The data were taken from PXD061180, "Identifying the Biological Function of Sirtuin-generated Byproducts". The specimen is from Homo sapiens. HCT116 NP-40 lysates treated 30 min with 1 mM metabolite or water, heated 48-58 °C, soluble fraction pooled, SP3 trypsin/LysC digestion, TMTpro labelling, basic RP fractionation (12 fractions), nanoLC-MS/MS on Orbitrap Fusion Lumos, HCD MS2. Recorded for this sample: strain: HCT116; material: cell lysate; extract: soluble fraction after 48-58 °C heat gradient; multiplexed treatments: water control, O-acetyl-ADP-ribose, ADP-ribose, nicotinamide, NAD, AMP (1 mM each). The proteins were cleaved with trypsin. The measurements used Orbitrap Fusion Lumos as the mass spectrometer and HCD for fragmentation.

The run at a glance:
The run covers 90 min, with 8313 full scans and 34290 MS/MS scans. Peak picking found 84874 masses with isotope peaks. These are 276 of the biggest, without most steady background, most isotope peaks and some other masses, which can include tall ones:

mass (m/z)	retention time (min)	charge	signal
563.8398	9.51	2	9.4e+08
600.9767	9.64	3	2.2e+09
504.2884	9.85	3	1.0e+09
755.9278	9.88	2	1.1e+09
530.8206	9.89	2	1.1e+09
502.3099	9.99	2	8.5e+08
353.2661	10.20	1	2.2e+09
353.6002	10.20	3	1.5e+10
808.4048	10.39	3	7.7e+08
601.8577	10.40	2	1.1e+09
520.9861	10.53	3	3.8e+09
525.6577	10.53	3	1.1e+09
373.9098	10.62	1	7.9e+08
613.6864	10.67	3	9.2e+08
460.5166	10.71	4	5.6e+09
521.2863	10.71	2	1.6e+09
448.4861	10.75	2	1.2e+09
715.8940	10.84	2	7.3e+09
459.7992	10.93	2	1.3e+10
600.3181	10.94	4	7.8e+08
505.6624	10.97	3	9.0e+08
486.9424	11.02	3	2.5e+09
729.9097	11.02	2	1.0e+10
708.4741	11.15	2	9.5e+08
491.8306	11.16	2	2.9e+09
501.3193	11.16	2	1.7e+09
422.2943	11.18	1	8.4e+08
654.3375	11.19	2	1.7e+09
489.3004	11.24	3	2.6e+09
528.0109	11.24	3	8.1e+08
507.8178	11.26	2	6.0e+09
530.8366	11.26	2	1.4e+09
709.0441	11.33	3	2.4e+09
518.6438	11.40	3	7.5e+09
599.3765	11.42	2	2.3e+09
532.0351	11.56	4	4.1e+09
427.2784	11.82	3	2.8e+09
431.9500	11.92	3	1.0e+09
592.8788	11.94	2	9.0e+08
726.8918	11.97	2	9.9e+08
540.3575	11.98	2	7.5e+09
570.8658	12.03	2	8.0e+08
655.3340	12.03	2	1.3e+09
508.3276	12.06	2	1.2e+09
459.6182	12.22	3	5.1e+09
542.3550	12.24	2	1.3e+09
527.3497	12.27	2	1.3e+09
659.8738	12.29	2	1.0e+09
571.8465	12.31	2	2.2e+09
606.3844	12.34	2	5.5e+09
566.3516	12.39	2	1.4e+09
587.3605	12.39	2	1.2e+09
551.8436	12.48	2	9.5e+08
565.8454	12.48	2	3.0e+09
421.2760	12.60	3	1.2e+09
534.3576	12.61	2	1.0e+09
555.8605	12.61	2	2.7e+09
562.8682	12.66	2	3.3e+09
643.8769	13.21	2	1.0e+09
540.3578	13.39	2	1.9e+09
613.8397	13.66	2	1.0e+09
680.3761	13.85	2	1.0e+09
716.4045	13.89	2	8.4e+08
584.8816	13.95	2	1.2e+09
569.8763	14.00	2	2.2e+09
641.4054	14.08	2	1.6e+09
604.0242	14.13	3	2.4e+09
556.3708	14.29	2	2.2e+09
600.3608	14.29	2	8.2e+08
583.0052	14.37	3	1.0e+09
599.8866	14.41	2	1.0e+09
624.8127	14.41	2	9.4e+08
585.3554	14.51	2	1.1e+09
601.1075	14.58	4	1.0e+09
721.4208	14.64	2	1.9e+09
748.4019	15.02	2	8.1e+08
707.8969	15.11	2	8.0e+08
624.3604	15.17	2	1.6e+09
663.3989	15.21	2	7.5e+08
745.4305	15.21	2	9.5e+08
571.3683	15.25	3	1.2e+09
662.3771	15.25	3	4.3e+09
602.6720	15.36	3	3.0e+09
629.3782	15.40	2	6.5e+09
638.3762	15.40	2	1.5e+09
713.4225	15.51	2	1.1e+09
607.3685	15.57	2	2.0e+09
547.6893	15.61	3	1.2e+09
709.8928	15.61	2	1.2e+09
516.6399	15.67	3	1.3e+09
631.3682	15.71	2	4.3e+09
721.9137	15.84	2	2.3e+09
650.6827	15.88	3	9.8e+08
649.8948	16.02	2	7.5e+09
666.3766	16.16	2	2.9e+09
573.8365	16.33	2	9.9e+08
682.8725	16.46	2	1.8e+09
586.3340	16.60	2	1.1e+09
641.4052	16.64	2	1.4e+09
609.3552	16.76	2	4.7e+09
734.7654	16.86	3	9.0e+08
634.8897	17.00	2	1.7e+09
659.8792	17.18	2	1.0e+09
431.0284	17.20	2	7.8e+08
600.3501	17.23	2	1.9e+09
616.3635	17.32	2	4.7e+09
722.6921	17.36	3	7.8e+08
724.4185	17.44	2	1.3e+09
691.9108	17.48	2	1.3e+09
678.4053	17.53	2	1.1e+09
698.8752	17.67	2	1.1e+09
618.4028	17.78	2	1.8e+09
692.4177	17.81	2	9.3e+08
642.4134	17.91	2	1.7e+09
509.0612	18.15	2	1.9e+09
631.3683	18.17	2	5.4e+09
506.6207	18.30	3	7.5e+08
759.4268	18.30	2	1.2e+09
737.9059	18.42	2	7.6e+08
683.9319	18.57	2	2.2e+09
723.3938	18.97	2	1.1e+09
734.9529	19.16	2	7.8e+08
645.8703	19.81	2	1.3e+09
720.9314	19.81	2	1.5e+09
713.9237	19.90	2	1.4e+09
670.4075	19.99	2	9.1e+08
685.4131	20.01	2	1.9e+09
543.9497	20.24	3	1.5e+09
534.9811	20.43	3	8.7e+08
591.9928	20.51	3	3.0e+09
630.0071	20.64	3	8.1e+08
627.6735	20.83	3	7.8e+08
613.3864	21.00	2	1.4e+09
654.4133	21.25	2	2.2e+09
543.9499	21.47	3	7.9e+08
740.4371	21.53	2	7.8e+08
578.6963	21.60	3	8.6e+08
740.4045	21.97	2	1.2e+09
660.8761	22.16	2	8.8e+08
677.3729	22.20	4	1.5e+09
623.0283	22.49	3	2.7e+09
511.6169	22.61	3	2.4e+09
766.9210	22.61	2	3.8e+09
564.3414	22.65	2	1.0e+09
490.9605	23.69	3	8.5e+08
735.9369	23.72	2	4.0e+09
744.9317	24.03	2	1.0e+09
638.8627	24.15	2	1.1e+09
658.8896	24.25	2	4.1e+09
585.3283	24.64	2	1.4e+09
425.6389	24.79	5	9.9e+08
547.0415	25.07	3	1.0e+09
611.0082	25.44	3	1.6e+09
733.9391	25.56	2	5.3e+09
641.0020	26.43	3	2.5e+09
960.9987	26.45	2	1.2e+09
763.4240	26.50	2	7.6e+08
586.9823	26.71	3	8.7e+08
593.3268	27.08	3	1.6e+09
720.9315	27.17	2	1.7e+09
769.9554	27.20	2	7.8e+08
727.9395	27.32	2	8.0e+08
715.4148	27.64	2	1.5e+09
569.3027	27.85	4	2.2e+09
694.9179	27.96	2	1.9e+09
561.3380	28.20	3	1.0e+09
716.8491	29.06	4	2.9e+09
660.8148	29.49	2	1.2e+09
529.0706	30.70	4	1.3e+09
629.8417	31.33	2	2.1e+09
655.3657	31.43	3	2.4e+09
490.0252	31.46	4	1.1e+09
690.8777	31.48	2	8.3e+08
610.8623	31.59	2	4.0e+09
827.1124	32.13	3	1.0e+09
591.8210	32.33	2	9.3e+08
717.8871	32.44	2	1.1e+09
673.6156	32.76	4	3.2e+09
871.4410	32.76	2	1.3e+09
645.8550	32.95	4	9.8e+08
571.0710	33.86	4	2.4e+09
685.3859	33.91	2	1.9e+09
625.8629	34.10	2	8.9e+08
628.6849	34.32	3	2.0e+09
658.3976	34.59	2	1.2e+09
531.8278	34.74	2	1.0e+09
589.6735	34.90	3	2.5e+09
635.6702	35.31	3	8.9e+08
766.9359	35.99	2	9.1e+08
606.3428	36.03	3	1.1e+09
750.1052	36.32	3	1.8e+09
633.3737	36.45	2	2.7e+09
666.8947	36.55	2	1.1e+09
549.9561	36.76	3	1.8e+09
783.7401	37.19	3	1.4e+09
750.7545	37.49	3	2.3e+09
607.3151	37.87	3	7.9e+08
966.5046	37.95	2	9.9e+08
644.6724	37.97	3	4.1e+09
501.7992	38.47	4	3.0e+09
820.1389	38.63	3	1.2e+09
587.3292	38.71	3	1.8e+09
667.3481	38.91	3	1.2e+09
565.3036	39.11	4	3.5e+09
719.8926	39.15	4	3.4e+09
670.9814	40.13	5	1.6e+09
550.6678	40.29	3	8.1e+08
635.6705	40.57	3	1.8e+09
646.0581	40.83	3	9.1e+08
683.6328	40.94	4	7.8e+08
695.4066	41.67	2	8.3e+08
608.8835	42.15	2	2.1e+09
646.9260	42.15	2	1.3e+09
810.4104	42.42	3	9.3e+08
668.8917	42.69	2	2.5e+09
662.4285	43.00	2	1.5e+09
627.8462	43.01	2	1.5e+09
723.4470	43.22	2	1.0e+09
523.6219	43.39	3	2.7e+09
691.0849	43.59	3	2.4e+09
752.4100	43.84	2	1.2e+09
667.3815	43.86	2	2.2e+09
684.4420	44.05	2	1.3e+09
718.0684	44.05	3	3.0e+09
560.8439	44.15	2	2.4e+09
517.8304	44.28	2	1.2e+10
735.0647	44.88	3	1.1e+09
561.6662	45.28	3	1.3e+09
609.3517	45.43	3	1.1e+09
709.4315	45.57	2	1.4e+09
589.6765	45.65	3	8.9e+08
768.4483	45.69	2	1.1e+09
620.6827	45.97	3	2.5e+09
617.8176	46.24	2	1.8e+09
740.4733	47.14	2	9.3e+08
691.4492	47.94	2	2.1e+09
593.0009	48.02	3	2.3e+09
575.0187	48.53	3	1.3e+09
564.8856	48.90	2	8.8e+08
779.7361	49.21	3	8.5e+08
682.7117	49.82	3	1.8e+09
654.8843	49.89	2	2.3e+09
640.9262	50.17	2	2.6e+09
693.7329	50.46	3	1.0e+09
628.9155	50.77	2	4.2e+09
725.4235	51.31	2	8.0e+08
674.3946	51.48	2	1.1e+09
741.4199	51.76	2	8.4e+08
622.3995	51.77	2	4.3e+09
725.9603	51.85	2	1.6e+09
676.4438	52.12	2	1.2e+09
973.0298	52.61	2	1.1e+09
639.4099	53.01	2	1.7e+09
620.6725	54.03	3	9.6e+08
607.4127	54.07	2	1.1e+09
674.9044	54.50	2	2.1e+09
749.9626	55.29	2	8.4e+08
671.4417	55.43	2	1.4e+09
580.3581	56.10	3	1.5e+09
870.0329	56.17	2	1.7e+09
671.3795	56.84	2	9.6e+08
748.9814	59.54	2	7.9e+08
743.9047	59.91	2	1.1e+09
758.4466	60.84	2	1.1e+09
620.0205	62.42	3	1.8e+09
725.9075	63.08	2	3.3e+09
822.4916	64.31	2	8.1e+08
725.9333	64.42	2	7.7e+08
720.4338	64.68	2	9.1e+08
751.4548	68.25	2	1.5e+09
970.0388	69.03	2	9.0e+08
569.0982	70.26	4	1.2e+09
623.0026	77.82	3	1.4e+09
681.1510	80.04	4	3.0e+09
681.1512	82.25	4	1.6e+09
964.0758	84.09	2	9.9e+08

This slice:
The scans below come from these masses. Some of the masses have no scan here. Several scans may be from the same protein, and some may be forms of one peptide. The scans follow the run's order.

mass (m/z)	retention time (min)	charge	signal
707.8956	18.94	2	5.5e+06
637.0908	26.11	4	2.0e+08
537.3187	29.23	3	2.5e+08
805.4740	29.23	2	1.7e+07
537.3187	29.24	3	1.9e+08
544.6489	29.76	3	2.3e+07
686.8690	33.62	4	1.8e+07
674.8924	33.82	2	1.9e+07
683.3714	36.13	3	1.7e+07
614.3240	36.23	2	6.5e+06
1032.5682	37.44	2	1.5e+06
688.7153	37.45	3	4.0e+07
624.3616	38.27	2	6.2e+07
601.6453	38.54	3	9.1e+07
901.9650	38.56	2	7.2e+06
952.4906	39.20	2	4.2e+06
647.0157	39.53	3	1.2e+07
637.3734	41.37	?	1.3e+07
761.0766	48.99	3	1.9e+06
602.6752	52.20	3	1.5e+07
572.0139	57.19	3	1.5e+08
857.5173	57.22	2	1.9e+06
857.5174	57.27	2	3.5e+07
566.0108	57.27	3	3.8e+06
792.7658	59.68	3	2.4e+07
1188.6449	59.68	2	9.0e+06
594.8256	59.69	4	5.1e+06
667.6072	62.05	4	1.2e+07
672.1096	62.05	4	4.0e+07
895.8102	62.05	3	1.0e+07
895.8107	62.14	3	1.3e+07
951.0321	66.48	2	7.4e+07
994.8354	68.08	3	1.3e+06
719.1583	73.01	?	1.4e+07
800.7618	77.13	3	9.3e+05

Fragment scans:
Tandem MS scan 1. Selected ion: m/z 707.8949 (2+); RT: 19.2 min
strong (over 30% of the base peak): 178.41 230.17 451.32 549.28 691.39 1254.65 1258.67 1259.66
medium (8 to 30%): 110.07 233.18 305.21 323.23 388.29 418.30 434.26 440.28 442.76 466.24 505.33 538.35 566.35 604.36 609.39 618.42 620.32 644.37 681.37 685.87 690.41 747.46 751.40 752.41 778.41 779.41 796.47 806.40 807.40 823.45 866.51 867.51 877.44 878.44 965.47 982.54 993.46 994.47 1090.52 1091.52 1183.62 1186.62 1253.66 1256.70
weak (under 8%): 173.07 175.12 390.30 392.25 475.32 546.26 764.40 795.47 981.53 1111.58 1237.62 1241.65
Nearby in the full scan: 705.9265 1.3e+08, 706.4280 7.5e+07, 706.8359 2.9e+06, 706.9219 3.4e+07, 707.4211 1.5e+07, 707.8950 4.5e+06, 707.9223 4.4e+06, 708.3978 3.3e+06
Explained peaks:
451.32: y1
538.35: y2
609.39: y3
795.47: y4
866.51: y5
981.53: y6
434.26: b1
549.28: b2
620.32: b3
806.40: b4
877.44: b5
778.41: a4
305.21: tag ion
Best hit: (+304.21)-EDAWASK(+304.21)
P(correct): 0.99

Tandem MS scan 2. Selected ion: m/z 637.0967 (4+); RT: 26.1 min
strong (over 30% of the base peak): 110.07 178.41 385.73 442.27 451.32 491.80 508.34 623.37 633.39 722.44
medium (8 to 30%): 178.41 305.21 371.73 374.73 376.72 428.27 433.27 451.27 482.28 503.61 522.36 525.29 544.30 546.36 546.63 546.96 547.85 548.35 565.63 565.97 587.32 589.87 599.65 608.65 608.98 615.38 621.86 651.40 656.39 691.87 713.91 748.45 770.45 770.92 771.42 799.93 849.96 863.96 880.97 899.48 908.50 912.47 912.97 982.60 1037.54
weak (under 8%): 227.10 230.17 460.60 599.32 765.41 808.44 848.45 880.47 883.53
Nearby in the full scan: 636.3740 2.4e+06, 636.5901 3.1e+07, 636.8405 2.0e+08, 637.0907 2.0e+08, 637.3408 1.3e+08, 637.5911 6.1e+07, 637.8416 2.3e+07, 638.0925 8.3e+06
Explained peaks:
451.32: y1
508.34: y2
623.37: y3
722.44: y4
908.50: y6
1037.54: y7
433.27: b1
546.36: b2
633.39: b3
770.45: b4
385.73: b4++
883.53: b5
442.27: b5++
982.60: b6
491.80: b6++
548.35: b7++
621.86: b8++
460.60: b9+++
503.61: b10+++
546.63: b11+++
565.63: b12+++
912.47: b13++
608.65: b13+++
615.38: b3-H2O
376.72: b4-H2O++
451.27: internal-ISHL
110.07: Imm-H
305.21: tag ion
546.96: b11+++ 13C
565.97: b12+++ 13C
608.98: b13+++ 13C
912.97: b13++ 13C
Best hit: (+304.21)-QISHLVIM(+15.99)HEEGEVDGK(+304.21)
P(correct): 0.99

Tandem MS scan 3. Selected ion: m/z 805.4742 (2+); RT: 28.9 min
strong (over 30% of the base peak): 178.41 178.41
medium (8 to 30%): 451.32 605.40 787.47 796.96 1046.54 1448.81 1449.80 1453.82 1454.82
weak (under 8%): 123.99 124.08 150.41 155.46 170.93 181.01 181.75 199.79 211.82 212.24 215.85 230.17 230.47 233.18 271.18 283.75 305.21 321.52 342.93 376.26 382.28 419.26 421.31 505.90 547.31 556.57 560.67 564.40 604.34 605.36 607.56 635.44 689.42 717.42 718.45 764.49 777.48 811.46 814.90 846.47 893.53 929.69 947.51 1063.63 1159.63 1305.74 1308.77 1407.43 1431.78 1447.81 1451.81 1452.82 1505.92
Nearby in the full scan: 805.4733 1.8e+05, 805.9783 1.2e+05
Explained peaks:
451.32: y1
564.40: y2
635.44: y3
764.49: y4
893.53: y5
1063.63: y7
419.26: b1
547.31: b2
604.34: b3
717.42: b4
846.47: b5
1046.54: b7
1159.63: b8
689.42: a4
796.96: p-NH3++
305.21: tag ion
Best hit: (+304.21)-NQGIEEALK(+304.21)
P(correct): 0.99

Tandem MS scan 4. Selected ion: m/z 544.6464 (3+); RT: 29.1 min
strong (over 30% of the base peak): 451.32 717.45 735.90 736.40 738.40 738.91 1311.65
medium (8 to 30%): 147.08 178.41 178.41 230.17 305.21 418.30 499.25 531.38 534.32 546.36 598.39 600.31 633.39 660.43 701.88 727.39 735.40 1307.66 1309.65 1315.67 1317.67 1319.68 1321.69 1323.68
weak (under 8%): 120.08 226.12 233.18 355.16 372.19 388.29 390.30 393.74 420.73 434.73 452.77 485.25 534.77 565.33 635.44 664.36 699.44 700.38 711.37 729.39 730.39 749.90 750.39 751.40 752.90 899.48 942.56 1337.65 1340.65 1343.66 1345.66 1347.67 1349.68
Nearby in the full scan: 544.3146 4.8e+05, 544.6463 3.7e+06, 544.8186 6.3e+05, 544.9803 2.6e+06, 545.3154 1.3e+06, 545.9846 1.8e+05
Explained peaks:
451.32: y1
635.44: y3
305.21: tag ion
Best hit: (+304.21)-NQGIEEALK(+304.21) + a sodium ion in place of a proton (+21.982 Da) (site open)
P(correct): 0.15
Lower-ranked matches: (+304.21)-LLSDATM(+15.99)EK(+304.21) 0.15

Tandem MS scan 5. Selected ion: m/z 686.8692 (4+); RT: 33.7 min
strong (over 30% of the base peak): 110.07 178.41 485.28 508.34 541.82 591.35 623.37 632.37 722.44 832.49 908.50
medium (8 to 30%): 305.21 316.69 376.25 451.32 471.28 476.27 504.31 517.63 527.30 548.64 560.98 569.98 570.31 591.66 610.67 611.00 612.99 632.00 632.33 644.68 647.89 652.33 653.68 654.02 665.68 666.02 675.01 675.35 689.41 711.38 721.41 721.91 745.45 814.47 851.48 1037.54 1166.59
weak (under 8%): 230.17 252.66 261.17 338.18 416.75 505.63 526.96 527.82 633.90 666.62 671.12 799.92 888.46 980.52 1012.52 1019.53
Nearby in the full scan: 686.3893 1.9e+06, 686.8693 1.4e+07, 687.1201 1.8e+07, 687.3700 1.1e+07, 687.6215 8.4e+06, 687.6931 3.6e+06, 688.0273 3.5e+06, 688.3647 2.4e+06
Against scan 2, this peptide measures about 199.09 Da heavier. The peaks in common include scan 2's y1, y2, y3, y4, y6 and y7. Shifted by that mass, divided by the ion's charge: that scan's b1 to 632.37 (b3 here), b2 to 745.45 (b4 here), b3 to 832.49 (b5 here), b4++ to 485.28 (b6++ here), b5++ to 541.82 (b7++ here).
Explained peaks:
451.32: y1
508.34: y2
623.37: y3
722.44: y4
851.48: y5
908.50: y6
1037.54: y7
1166.59: y8
652.33: y9++
888.46: y13++
376.25: b1
504.31: b2
632.37: b3
745.45: b4
832.49: b5
485.28: b6++
541.82: b7++
591.35: b8++
647.89: b9++
721.41: b10++
526.96: b11+++
569.98: b12+++
612.99: b13+++
632.00: b14+++
675.01: b15+++
1019.53: y7-H2O
814.47: b5-H2O
476.27: b6-H2O++
338.18: internal-ISH
110.07: Imm-H
305.21: tag ion
527.30: b11+++ 13C
570.31: b12+++ 13C
632.33: b14+++ 13C
675.35: b15+++ 13C
721.91: b10++ 13C
Best hit: (+304.21)-AQQISHLVIM(+15.99)HEEGEVDGK(+304.21)
P(correct): 0.99

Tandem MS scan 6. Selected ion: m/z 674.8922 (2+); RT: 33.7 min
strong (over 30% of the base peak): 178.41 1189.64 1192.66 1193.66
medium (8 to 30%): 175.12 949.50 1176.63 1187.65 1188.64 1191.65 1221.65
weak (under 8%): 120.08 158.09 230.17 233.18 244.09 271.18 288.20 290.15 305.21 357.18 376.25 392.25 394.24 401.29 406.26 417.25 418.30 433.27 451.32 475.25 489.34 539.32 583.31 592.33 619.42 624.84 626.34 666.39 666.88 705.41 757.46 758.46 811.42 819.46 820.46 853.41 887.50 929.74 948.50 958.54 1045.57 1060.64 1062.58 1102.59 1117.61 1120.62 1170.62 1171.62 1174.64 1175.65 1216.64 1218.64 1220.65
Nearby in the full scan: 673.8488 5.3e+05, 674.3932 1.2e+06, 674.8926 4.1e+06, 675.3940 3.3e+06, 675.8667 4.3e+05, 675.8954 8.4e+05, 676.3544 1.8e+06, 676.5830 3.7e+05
Explained peaks:
175.12: y1
288.20: y2
401.29: y3
757.46: y6
392.25: b1
592.33: b3
705.41: b4
819.46: b5
948.50: b6
158.09: y1-NH3
271.18: y2-NH3
305.21: tag ion
Best hit: (+304.21)-SAEINEIIR
P(correct): 0.90

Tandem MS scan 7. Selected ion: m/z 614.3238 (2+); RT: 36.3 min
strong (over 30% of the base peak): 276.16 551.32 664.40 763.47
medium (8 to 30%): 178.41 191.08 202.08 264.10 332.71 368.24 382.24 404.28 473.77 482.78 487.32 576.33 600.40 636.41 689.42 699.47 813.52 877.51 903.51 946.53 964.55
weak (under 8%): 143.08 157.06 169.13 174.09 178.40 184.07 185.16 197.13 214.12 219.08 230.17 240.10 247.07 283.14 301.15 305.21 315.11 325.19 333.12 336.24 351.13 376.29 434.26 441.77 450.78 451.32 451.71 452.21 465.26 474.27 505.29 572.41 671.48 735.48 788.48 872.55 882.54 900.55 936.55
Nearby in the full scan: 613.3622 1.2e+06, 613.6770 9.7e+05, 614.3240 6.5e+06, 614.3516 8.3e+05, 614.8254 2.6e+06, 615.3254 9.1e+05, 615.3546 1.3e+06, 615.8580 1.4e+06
Explained peaks:
264.10: y2
351.13: y3
404.28: b1
551.32: b2
664.40: b3
763.47: b4
877.51: b5
964.55: b6
247.07: y2-NH3
333.12: y3-H2O
487.32: b2-CH4SO
600.40: b3-CH4SO
699.47: b4-CH4SO
813.52: b5-CH4SO
900.55: b6-CH4SO
946.53: b6-H2O
376.29: a1
636.41: a3
735.48: a4
936.55: a6
174.09: internal-NS-CO
184.07: internal-NS-H2O
191.08: internal-SM-CO
202.08: internal-NS
214.12: internal-VN
219.08: internal-SM
283.14: internal-VNS-H2O
301.15: internal-VNS
305.21: tag ion
Best hit: (+304.21)-VM(+15.99)LVNSMN
P(correct): 0.99

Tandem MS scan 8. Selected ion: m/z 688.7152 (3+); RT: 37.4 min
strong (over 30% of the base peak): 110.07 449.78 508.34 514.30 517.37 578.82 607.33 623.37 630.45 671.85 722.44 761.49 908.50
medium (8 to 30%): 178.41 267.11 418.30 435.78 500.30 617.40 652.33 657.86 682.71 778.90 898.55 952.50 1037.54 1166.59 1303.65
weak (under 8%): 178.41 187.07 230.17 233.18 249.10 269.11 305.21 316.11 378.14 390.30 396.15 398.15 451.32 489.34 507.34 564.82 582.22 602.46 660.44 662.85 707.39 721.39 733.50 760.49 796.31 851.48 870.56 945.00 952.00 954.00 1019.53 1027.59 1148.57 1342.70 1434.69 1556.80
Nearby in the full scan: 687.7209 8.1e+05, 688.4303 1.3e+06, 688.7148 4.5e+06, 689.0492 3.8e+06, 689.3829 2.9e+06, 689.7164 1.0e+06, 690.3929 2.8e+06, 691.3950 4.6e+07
Relative to scan 2, this peptide measures about 481.23 Da lighter. The peaks in common include that scan's y1, y2, y3, y4, y6 and y7. Moved by the same mass, divided by the ion's charge: that scan's b13++ to 671.85 (b9++ here).
Explained peaks:
451.32: y1
508.34: y2
623.37: y3
722.44: y4
851.48: y5
908.50: y6
1037.54: y7
1166.59: y8
1303.65: y9
652.33: y9++
1434.69: y10
418.30: b1
517.37: b2
630.45: b3
761.49: b4
898.55: b5
449.78: b5++
1027.59: b6
514.30: b6++
578.82: b7++
607.33: b8++
1342.70: b9
671.85: b9++
721.39: b10++
1556.80: b11
778.90: b11++
1019.53: y7-H2O
1148.57: y8-H2O
662.85: b9-H2O++
390.30: a1
602.46: a3
733.50: a4
870.56: a5
682.71: p-H2O+++
187.07: internal-EG
249.10: internal-HE-H2O
267.11: internal-HE
269.11: internal-MH
316.11: internal-EEG
378.14: internal-HEE-H2O
396.15: internal-HEE
398.15: internal-MHE
110.07: Imm-H
305.21: tag ion
Best hit: (+304.21)-LVIMHEEGEVDGK(+304.21)
P(correct): 0.99

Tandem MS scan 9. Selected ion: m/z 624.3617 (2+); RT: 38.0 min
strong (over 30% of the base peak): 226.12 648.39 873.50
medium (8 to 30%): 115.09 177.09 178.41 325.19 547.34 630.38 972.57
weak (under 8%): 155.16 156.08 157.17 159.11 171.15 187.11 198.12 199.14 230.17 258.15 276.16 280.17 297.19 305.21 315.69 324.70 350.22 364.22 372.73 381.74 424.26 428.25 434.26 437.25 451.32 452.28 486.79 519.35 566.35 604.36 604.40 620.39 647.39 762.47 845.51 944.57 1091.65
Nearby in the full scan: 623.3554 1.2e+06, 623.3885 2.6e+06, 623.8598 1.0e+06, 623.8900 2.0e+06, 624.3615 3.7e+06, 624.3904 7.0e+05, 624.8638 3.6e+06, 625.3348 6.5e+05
Explained peaks:
177.09: y2
276.16: y3
434.26: b1
547.34: b2
648.39: b3
873.50: b5
972.57: b6
258.15: y3-H2O
630.38: b3-H2O
519.35: a2
620.39: a3
845.51: a5
944.57: a6
159.11: internal-VS-CO
171.15: internal-VV-CO
187.11: internal-VS
198.12: internal-PQ-CO
199.14: internal-VV
226.12: internal-PQ
325.19: internal-PQV
424.26: internal-PQVV
305.21: tag ion
Best hit: (+304.21)-ELTPQVVSA
P(correct): 0.99

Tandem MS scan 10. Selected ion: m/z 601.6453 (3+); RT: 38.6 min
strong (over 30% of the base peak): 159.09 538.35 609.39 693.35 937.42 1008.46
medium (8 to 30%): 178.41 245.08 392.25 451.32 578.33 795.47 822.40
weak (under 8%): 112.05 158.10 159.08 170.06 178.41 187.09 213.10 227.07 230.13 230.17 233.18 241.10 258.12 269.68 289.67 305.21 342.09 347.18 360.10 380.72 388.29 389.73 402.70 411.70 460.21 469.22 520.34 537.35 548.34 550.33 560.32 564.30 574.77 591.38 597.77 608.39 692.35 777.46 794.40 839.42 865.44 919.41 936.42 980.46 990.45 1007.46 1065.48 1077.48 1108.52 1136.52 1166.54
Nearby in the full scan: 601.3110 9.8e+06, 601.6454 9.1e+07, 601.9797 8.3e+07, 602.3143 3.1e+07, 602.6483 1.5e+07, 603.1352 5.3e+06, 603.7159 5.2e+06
Against scan 1, this peptide measures about 388.14 Da heavier. Recurring here: scan 1's y1, y2, y3 and y4. Shifted by that mass: that scan's b1 to 822.40 (b4 here), b2 to 937.42 (b5 here), b3 to 1008.46 (b6 here).
Explained peaks:
451.32: y1
538.35: y2
269.68: y2++
609.39: y3
795.47: y4
392.25: b1
578.33: b2
693.35: b3
822.40: b4
937.42: b5
1008.46: b6
520.34: y2-H2O
591.38: y3-H2O
777.46: y4-H2O
389.73: y4-NH3++
560.32: b2-H2O
919.41: b5-H2O
990.45: b6-H2O
550.33: a2
794.40: a4
980.46: a6
159.08: internal-AS
227.07: internal-DE-H2O
230.13: internal-AW-CO
245.08: internal-DE
258.12: internal-AW
342.09: internal-DED-H2O
360.10: internal-DED
159.09: Imm-W
305.21: tag ion
Best hit: (+304.21)-SWDEDAWASK(+304.21)
P(correct): 0.99

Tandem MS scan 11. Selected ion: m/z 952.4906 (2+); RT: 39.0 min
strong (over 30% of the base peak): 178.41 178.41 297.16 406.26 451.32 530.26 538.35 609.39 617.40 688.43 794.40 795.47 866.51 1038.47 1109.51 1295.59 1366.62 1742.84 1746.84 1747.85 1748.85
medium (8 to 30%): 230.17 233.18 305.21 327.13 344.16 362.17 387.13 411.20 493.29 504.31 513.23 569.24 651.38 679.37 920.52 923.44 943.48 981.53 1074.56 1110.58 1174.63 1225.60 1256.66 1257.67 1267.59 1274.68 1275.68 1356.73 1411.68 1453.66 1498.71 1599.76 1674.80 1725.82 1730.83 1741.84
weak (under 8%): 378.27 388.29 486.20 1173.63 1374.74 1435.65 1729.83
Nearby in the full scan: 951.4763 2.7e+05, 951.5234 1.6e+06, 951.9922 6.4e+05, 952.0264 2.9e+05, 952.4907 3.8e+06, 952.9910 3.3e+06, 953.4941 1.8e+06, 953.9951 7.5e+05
Relative to scan 10, the neutral mass is about 101.05 Da heavier. Shared peaks include scan 10's y1, y2, y3 and y4. Shifted by that mass: scan 10's b1 to 493.29 (b2 here), b2 to 679.37 (b3 here), b3 to 794.40 (b4 here), b4 to 923.44 (b5 here), b5 to 1038.47 (b6 here).
Explained peaks:
451.32: y1
538.35: y2
609.39: y3
795.47: y4
866.51: y5
981.53: y6
1110.58: y7
1225.60: y8
1411.68: y9
1498.71: y10
406.26: b1
493.29: b2
679.37: b3
794.40: b4
923.44: b5
1038.47: b6
1109.51: b7
1295.59: b8
1366.62: b9
1453.66: b10
1435.65: b10-H2O
378.27: a1
651.38: a3
1267.59: a8
943.48: p-H2O++
305.21: tag ion
Best hit: (+304.21)-TSWDEDAWASK(+304.21)
P(correct): 0.99

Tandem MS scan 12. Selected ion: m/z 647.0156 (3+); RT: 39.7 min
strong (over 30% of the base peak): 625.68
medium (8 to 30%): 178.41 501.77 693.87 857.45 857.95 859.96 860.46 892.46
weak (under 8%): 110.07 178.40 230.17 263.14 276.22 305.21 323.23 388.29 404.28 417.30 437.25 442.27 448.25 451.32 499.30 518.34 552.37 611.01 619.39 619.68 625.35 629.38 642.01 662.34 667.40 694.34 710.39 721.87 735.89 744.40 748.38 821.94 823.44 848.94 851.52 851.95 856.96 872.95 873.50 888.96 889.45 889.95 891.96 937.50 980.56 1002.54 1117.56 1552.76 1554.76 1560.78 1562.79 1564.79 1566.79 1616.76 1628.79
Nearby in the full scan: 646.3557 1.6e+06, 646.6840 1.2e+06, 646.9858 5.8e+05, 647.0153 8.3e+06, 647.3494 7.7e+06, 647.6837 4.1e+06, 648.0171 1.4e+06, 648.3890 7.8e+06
Explained peaks:
451.32: y1
552.37: y2
667.40: y3
851.52: y5
1002.54: y6
501.77: y6++
1117.56: y7
693.87: y10++
744.40: y11++
937.50: b6
735.89: y11-NH3++
873.50: b6-CH4SO
625.68: p-CH4SO+++
305.21: tag ion
Best hit: (+304.21)-M(+15.99)TGLVDEAIDTK(+304.21) plus a sodium ion in place of a proton (+21.982 Da), site not determined
P(correct): 0.40

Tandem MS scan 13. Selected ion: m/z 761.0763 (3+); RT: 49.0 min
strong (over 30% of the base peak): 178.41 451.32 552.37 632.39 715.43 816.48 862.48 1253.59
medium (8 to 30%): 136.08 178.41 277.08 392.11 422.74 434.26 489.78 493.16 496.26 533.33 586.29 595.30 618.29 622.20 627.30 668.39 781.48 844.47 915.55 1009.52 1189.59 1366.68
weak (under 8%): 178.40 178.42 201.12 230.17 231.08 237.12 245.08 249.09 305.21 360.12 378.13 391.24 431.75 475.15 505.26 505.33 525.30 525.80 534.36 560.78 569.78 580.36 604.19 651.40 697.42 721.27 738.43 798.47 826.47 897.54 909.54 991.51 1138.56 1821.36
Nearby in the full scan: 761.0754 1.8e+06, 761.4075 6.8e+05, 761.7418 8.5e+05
Explained peaks:
451.32: y1
552.37: y2
715.43: y3
816.48: y4
915.55: y5
434.26: b1
533.33: b2
632.39: b3
862.48: b5
1009.52: b6
1138.56: b7
1253.59: b8
1366.68: b9
534.36: y2-H2O
697.42: y3-H2O
798.47: y4-H2O
897.54: y5-H2O
844.47: b5-H2O
991.51: b6-H2O
1189.59: b8-CH4SO
505.33: a2
201.12: internal-VT
231.08: internal-TM(+15.99)-H2O
245.08: internal-ED
249.09: internal-TM(+15.99)
277.08: internal-M(+15.99)E
360.12: internal-ETM(+15.99)-H2O
378.13: internal-ETM(+15.99)
392.11: internal-M(+15.99)ED
493.16: internal-TM(+15.99)ED
136.08: Imm-Y
305.21: tag ion
Best hit: (+304.21)-EVVETM(+15.99)EDLVTYTK(+304.21)
P(correct): 0.99

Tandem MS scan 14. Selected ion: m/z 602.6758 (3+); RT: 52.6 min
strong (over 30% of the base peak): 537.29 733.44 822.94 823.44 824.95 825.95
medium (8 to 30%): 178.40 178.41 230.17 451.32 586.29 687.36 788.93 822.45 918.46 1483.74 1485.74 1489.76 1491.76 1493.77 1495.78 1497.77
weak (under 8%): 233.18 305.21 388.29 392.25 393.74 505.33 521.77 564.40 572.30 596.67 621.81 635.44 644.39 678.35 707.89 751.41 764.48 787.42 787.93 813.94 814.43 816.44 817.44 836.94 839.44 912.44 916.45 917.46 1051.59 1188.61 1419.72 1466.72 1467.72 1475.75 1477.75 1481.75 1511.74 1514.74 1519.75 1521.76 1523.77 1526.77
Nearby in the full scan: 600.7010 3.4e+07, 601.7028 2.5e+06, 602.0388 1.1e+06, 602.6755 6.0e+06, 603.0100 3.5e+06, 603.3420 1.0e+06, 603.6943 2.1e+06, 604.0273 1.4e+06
Explained peaks:
451.32: y1
564.40: y2
635.44: y3
764.48: y4
537.29: y7++
1188.61: y8
707.89: y10++
392.25: b1
505.33: b2
733.44: b4
586.29: y8-NH3++
596.67: p-H2O+++
305.21: tag ion
Best hit: (+304.21)-SLLDASEEAIK(+304.21) and a sodium ion in place of a proton (+21.982 Da), position not fixed by the fragments
P(correct): 0.90

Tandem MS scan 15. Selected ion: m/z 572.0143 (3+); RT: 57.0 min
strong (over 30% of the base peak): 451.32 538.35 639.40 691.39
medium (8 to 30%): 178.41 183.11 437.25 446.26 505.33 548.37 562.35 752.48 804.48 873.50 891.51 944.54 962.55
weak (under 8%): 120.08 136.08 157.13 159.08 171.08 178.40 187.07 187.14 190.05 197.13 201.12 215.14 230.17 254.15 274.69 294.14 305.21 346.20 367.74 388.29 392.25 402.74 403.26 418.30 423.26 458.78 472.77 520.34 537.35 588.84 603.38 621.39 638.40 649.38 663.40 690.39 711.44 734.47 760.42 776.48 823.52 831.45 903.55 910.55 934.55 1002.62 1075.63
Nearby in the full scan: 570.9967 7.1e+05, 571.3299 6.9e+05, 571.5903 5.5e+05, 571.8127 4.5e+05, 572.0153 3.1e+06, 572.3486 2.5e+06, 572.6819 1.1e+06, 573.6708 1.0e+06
Explained peaks:
451.32: y1
538.35: y2
639.40: y3
752.48: y4
823.52: y5
910.55: y6
392.25: b1
505.33: b2
562.35: b3
691.39: b4
804.48: b5
891.51: b6
962.55: b7
1075.63: b8
520.34: y2-H2O
621.39: y3-H2O
734.47: y4-H2O
367.74: y4-H2O++
403.26: y5-H2O++
873.50: b6-H2O
944.54: b7-H2O
663.40: a4
776.48: a5
934.55: a7
159.08: internal-SA
183.11: internal-IS-H2O
187.07: internal-GE
187.14: internal-LT-CO
197.13: internal-LT-H2O
201.12: internal-IS
215.14: internal-LT
305.21: tag ion
Best hit: (+304.21)-SLGEISALTSK(+304.21)
P(correct): 0.99

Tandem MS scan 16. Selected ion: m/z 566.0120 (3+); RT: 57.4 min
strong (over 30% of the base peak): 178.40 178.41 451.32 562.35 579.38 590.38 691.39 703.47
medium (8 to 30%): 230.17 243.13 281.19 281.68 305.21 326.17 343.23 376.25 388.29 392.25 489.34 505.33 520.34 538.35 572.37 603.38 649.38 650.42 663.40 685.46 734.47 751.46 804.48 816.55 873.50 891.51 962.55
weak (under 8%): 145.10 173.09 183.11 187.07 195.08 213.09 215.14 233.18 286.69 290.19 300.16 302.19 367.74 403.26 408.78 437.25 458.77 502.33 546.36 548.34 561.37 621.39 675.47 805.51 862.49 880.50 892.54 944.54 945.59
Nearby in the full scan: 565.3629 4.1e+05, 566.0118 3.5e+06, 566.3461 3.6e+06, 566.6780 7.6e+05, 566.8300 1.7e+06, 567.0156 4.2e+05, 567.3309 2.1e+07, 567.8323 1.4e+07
Relative to scan 15, the neutral mass is about 18.01 Da lighter. Shared peaks include that scan's b2, b3, b4, b5, b6, b7, y1 and y2. Shifted by that mass: that scan's y3 to 621.39, y4 to 734.47, y5 to 805.51, y6 to 892.54.
Explained peaks:
451.32: y1
538.35: y2
621.39: y3
734.47: y4
367.74: y4++
805.51: y5
403.26: y5++
892.54: y6
392.25: b1
505.33: b2
562.35: b3
691.39: b4
804.48: b5
891.51: b6
962.55: b7
520.34: y2-H2O
603.38: y3-H2O
302.19: y3-H2O++
873.50: b6-H2O
944.54: b7-H2O
663.40: a4
300.16: internal-LGE
305.21: tag ion
Best hit: (+304.21)-SLGEISALT(-18.01)SK(+304.21)
P(correct): 0.50
Lower-ranked matches: (+304.21)-SLGEISALTS(-18.01)K(+304.21) 0.40

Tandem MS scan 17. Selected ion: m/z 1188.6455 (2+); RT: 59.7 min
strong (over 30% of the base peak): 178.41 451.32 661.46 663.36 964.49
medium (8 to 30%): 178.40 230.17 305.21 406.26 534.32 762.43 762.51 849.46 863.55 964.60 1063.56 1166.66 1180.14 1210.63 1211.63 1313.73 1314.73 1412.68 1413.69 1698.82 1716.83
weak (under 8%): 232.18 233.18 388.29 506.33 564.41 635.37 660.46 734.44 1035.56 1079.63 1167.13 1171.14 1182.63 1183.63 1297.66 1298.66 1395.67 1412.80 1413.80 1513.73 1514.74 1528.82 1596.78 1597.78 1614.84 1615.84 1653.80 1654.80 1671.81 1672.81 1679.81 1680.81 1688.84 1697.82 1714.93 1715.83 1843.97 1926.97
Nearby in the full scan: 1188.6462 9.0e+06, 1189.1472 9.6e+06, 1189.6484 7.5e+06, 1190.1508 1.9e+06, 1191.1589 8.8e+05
Explained peaks:
451.32: y1
564.41: y2
661.46: y3
762.51: y4
863.55: y5
964.60: y6
1079.63: y7
1166.66: y8
1313.73: y9
1412.80: y10
1614.84: y12
406.26: b1
534.32: b2
663.36: b3
762.43: b4
849.46: b5
964.49: b6
1063.56: b7
1210.63: b8
1297.66: b9
1412.68: b10
1513.73: b11
1715.83: b13
1596.78: b12-H2O
1697.82: b13-H2O
506.33: a2
635.37: a3
734.44: a4
1035.56: a7
1182.63: a8
1180.14: p-NH3++
305.21: tag ion
1183.63: a8 13C
1211.63: b8 13C
1298.66: b9 13C
1314.73: y9 13C
1413.69: b10 13C
1514.74: b11 13C
1615.84: y12 13C
Best hit: (+304.21)-TQEVSDVFSDTTTPIK(+304.21)
P(correct): 0.99

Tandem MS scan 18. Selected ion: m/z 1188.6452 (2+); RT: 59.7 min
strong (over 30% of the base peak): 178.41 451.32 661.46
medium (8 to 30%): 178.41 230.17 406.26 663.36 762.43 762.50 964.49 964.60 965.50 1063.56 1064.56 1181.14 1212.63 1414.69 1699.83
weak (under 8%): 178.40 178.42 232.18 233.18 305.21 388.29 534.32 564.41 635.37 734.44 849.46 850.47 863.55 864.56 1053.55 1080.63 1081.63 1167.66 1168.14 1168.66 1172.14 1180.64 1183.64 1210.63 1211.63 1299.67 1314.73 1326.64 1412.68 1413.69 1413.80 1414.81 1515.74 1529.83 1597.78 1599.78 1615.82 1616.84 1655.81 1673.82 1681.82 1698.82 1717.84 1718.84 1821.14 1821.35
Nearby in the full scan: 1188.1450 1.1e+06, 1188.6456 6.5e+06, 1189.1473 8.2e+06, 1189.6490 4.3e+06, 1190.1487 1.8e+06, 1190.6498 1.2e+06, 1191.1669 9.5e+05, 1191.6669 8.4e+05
Same precursor as scan 17 and at about the same time. The peaks in common include scan 17's b8, b10, y1, y2, y3, y4, y5 and y6.
Explained peaks:
451.32: y1
564.41: y2
661.46: y3
762.50: y4
863.55: y5
964.60: y6
406.26: b1
534.32: b2
663.36: b3
762.43: b4
849.46: b5
964.49: b6
1063.56: b7
1210.63: b8
1412.68: b10
635.37: a3
734.44: a4
305.21: tag ion
1211.63: b8 13C
1212.63: b8 13C2
Best hit: (+304.21)-TQEVSDVFSDTTTPIK(+304.21)
P(correct): 0.99

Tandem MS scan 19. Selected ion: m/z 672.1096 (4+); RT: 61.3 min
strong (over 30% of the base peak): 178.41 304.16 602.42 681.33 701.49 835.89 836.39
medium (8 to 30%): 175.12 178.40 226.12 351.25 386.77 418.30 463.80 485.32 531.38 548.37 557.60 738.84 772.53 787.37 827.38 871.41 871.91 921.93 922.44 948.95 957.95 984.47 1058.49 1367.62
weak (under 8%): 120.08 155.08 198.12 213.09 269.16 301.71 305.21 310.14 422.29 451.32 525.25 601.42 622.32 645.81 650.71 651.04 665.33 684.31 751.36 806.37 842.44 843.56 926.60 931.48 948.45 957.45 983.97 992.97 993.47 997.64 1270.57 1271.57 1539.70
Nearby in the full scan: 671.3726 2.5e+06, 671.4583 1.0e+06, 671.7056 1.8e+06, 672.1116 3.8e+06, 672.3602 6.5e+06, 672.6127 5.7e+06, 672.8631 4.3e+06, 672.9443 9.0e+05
Explained peaks:
175.12: y1
304.16: y2
665.33: y5
645.81: y10++
681.33: y11++
738.84: y12++
787.37: y13++
525.25: y13+++
835.89: y14++
557.60: y14+++
871.41: y15++
921.93: y16++
957.45: y17++
992.97: y18++
418.30: b1
531.38: b2
602.42: b3
701.49: b4
772.53: b5
843.56: b6
827.38: y14-NH3++
948.45: y17-H2O++
948.95: y17-NH3++
983.97: y18-H2O++
984.47: y18-NH3++
926.60: b7-H2O
997.64: b8-H2O
213.09: internal-PD
310.14: internal-PPD
120.08: Imm-F
305.21: tag ion
836.39: y14++ 13C
871.91: y15++ 13C
922.44: y16++ 13C
957.95: y17++ 13C
993.47: y18++ 13C
Best hit: (+304.21)-LLAVAATAPPDAPNREEVFDER
P(correct): 0.99

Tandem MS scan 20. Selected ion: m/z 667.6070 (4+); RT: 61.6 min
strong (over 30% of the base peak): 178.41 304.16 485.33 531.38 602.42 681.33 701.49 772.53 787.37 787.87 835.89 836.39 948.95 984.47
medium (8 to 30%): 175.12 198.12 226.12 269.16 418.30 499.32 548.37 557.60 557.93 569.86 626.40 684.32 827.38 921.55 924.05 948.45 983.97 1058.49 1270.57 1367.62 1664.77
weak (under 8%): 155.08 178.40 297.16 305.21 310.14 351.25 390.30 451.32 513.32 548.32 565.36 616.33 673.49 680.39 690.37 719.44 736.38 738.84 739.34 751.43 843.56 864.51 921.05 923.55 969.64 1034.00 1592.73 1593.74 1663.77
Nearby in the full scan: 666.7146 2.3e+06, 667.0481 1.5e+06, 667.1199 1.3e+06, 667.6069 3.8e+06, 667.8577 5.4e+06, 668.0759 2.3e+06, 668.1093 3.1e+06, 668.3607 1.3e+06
Relative to scan 19, this peptide measures about 18.01 Da lighter. The peaks in common include that scan's b6, y1, y2, y11++, y12++, y13++, y14++ and y14+++. Moved by the same mass, divided by the ion's charge: that scan's y17++ to 948.45, y18++ to 983.97.
Explained peaks:
175.12: y1
304.16: y2
681.33: y11++
738.84: y12++
787.37: y13++
835.89: y14++
557.60: y14+++
948.45: y17++
983.97: y18++
418.30: b1
531.38: b2
602.42: b3
701.49: b4
772.53: b5
843.56: b6
827.38: y14-NH3++
390.30: a1
673.49: a4
155.08: internal-AT(-18.01)
226.12: internal-AAT(-18.01)
297.16: internal-AAT(-18.01)A
310.14: internal-PPD
305.21: tag ion
557.93: y14+++ 13C
739.34: y12++ 13C
787.87: y13++ 13C
836.39: y14++ 13C
948.95: y17++ 13C
984.47: y18++ 13C
Best hit: (+304.21)-LLAVAAT(-18.01)APPDAPNREEVFDER
P(correct): 0.85

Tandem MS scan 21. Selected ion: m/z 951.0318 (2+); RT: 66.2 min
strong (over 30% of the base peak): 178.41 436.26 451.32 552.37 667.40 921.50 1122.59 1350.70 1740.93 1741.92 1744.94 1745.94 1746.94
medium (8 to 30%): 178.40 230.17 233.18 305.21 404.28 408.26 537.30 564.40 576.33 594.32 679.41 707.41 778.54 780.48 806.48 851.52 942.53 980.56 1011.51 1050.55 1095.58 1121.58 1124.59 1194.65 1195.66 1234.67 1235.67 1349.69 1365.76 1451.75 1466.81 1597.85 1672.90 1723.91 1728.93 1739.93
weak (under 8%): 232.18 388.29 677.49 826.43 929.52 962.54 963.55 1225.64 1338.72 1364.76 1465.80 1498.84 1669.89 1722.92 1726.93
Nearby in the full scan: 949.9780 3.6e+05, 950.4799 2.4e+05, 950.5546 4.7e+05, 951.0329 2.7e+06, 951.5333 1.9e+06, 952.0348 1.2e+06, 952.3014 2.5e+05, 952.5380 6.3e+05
Explained peaks:
451.32: y1
552.37: y2
667.40: y3
780.48: y4
851.52: y5
980.56: y6
1095.58: y7
1194.65: y8
1364.76: y10
1465.80: y11
436.26: b1
537.30: b2
594.32: b3
707.41: b4
806.48: b5
921.50: b6
1050.55: b7
1121.58: b8
1234.67: b9
1349.69: b10
962.54: y6-H2O
408.26: a1
679.41: a4
305.21: tag ion
963.55: y6-H2O 13C
1122.59: b8 13C
Best hit: (+304.21)-MTGLVDEAIDTK(+304.21)
P(correct): 0.99

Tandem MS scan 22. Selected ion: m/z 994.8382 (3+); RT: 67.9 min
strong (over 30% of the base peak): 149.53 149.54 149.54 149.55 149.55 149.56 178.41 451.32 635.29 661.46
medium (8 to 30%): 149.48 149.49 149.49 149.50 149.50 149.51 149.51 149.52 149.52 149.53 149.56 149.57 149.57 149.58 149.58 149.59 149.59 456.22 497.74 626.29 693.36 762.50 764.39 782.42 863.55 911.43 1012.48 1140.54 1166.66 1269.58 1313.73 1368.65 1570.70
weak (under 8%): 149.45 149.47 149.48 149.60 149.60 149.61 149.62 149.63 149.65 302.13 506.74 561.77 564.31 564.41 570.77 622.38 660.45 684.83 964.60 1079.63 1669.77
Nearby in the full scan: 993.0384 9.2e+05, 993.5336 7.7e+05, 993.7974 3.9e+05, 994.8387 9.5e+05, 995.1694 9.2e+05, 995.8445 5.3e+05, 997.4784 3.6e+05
Compared with scan 17, this peptide measures about 606.22 Da heavier. The peaks in common include that scan's y2, y3, y4, y5, y6, y7, y8 and y9. Shifted by that mass: that scan's b1 to 1012.48 (b6 here), b2 to 1140.54 (b7 here), b3 to 1269.58 (b8 here), b4 to 1368.65 (b9 here), b6 to 1570.70 (b11 here).
Explained peaks:
451.32: y1
564.41: y2
661.46: y3
762.50: y4
863.55: y5
964.60: y6
1079.63: y7
1166.66: y8
1313.73: y9
564.31: b2
693.36: b3
764.39: b4
911.43: b5
1012.48: b6
1140.54: b7
1269.58: b8
1368.65: b9
1570.70: b11
1669.77: b12
302.13: internal-VSD
Best hit: (+304.21)-MQEAM(+15.99)TQEVSDVFSDTTTPIK(+304.21)
P(correct): 0.99

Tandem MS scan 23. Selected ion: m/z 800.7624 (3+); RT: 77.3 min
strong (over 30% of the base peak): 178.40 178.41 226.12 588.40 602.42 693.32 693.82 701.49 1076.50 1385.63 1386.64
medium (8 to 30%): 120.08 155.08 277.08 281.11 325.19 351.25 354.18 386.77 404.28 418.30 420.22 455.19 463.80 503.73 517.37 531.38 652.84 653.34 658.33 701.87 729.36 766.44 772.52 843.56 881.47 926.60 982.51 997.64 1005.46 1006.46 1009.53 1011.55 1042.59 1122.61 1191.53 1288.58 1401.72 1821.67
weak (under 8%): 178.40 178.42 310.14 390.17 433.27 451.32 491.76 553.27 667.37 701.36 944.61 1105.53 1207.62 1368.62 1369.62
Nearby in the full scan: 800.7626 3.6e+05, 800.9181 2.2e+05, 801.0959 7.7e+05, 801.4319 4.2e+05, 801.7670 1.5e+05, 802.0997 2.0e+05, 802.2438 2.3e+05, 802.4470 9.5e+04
Against scan 19, this peptide measures about 285.14 Da lighter. Shared peaks include that scan's b1, b2, b3, b4, b5 and b6. Shifted by that mass, divided by the ion's charge: that scan's y14++ to 693.32 (y12++ here).
Explained peaks:
281.11: y2
1005.46: y8
1076.50: y9
1191.53: y10
1288.58: y11
1385.63: y12
693.32: y12++
418.30: b1
531.38: b2
602.42: b3
701.49: b4
772.52: b5
843.56: b6
944.61: b7
926.60: b7-H2O
997.64: b8-H2O
310.14: internal-PPD
120.08: Imm-F
693.82: y12++ 13C
1006.46: y8 13C
1386.64: y12 13C
Best hit: (+304.21)-LLAVAATAPPDAPNREEVFD
P(correct): 0.99

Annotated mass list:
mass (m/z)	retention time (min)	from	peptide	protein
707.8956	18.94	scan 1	(+304.21)-EDAWASK(+304.21)	VCL
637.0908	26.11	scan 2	(+304.21)-QISHLVIM(+15.99)HEEGEVDGK(+304.21)	VCL
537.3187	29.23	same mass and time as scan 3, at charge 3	(+304.21)-NQGIEEALK(+304.21)	VCL
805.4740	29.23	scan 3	(+304.21)-NQGIEEALK(+304.21)	VCL
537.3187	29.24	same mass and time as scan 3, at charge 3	(+304.21)-NQGIEEALK(+304.21)	VCL
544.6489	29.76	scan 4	(+304.21)-NQGIEEALK(+304.21) with a sodium ion in place of a proton (+21.982 Da) (unlocalised) (only a guess)	VCL, if the peptide is right
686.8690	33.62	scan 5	(+304.21)-AQQISHLVIM(+15.99)HEEGEVDGK(+304.21)	VCL
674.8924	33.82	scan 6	(+304.21)-SAEINEIIR	VCL
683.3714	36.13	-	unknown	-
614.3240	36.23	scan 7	(+304.21)-VM(+15.99)LVNSMN	VCL
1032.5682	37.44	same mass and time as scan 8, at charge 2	(+304.21)-LVIMHEEGEVDGK(+304.21)	VCL
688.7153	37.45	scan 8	(+304.21)-LVIMHEEGEVDGK(+304.21)	VCL
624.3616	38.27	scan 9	(+304.21)-ELTPQVVSA	VCL
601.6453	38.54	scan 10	(+304.21)-SWDEDAWASK(+304.21)	VCL
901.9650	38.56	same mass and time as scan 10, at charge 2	(+304.21)-SWDEDAWASK(+304.21)	VCL
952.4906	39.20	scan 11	(+304.21)-TSWDEDAWASK(+304.21)	VCL
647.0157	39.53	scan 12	(+304.21)-M(+15.99)TGLVDEAIDTK(+304.21) with a sodium ion in place of a proton (+21.982 Da) (unlocalised) (only a guess)	VCL, if the peptide is right
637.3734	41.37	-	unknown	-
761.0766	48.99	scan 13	(+304.21)-EVVETM(+15.99)EDLVTYTK(+304.21)	VCL
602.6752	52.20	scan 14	(+304.21)-SLLDASEEAIK(+304.21) with a sodium ion in place of a proton (+21.982 Da); the site is not settled	VCL
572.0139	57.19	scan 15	(+304.21)-SLGEISALTSK(+304.21)	VCL
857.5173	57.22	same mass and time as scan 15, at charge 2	(+304.21)-SLGEISALTSK(+304.21)	VCL
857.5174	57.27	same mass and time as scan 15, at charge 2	(+304.21)-SLGEISALTSK(+304.21)	VCL
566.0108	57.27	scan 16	(+304.21)-SLGEISALT(-18.01)SK(+304.21) (site uncertain)	VCL
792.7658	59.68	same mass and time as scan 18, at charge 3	(+304.21)-TQEVSDVFSDTTTPIK(+304.21)	VCL
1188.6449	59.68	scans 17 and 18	(+304.21)-TQEVSDVFSDTTTPIK(+304.21)	VCL
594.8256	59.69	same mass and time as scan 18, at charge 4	(+304.21)-TQEVSDVFSDTTTPIK(+304.21)	VCL
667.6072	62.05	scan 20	(+304.21)-LLAVAAT(-18.01)APPDAPNREEVFDER	VCL
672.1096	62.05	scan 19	(+304.21)-LLAVAATAPPDAPNREEVFDER	VCL
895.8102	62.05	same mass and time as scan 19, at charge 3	(+304.21)-LLAVAATAPPDAPNREEVFDER	VCL
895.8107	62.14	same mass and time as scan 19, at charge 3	(+304.21)-LLAVAATAPPDAPNREEVFDER	VCL
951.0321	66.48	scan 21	(+304.21)-MTGLVDEAIDTK(+304.21)	VCL
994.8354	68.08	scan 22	(+304.21)-MQEAM(+15.99)TQEVSDVFSDTTTPIK(+304.21)	VCL
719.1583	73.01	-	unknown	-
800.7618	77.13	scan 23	(+304.21)-LLAVAATAPPDAPNREEVFD	VCL

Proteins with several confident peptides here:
- Scans 1, 2, 3, 5, 6, 7, 8, 9, 10, 11, 13, 14, 15, 16, 17, 18, 19, 20, 21, 22 and 23: 18 peptides of Vinculin (VCL, P18206). These scans cover residues 17-35, 149-162, 189-196, 220-228, 238-246, 251-261, 434-444, 587-629, 670-678 and 709-731 of its 1134 residues. Scans 4 and 12 may belong here too.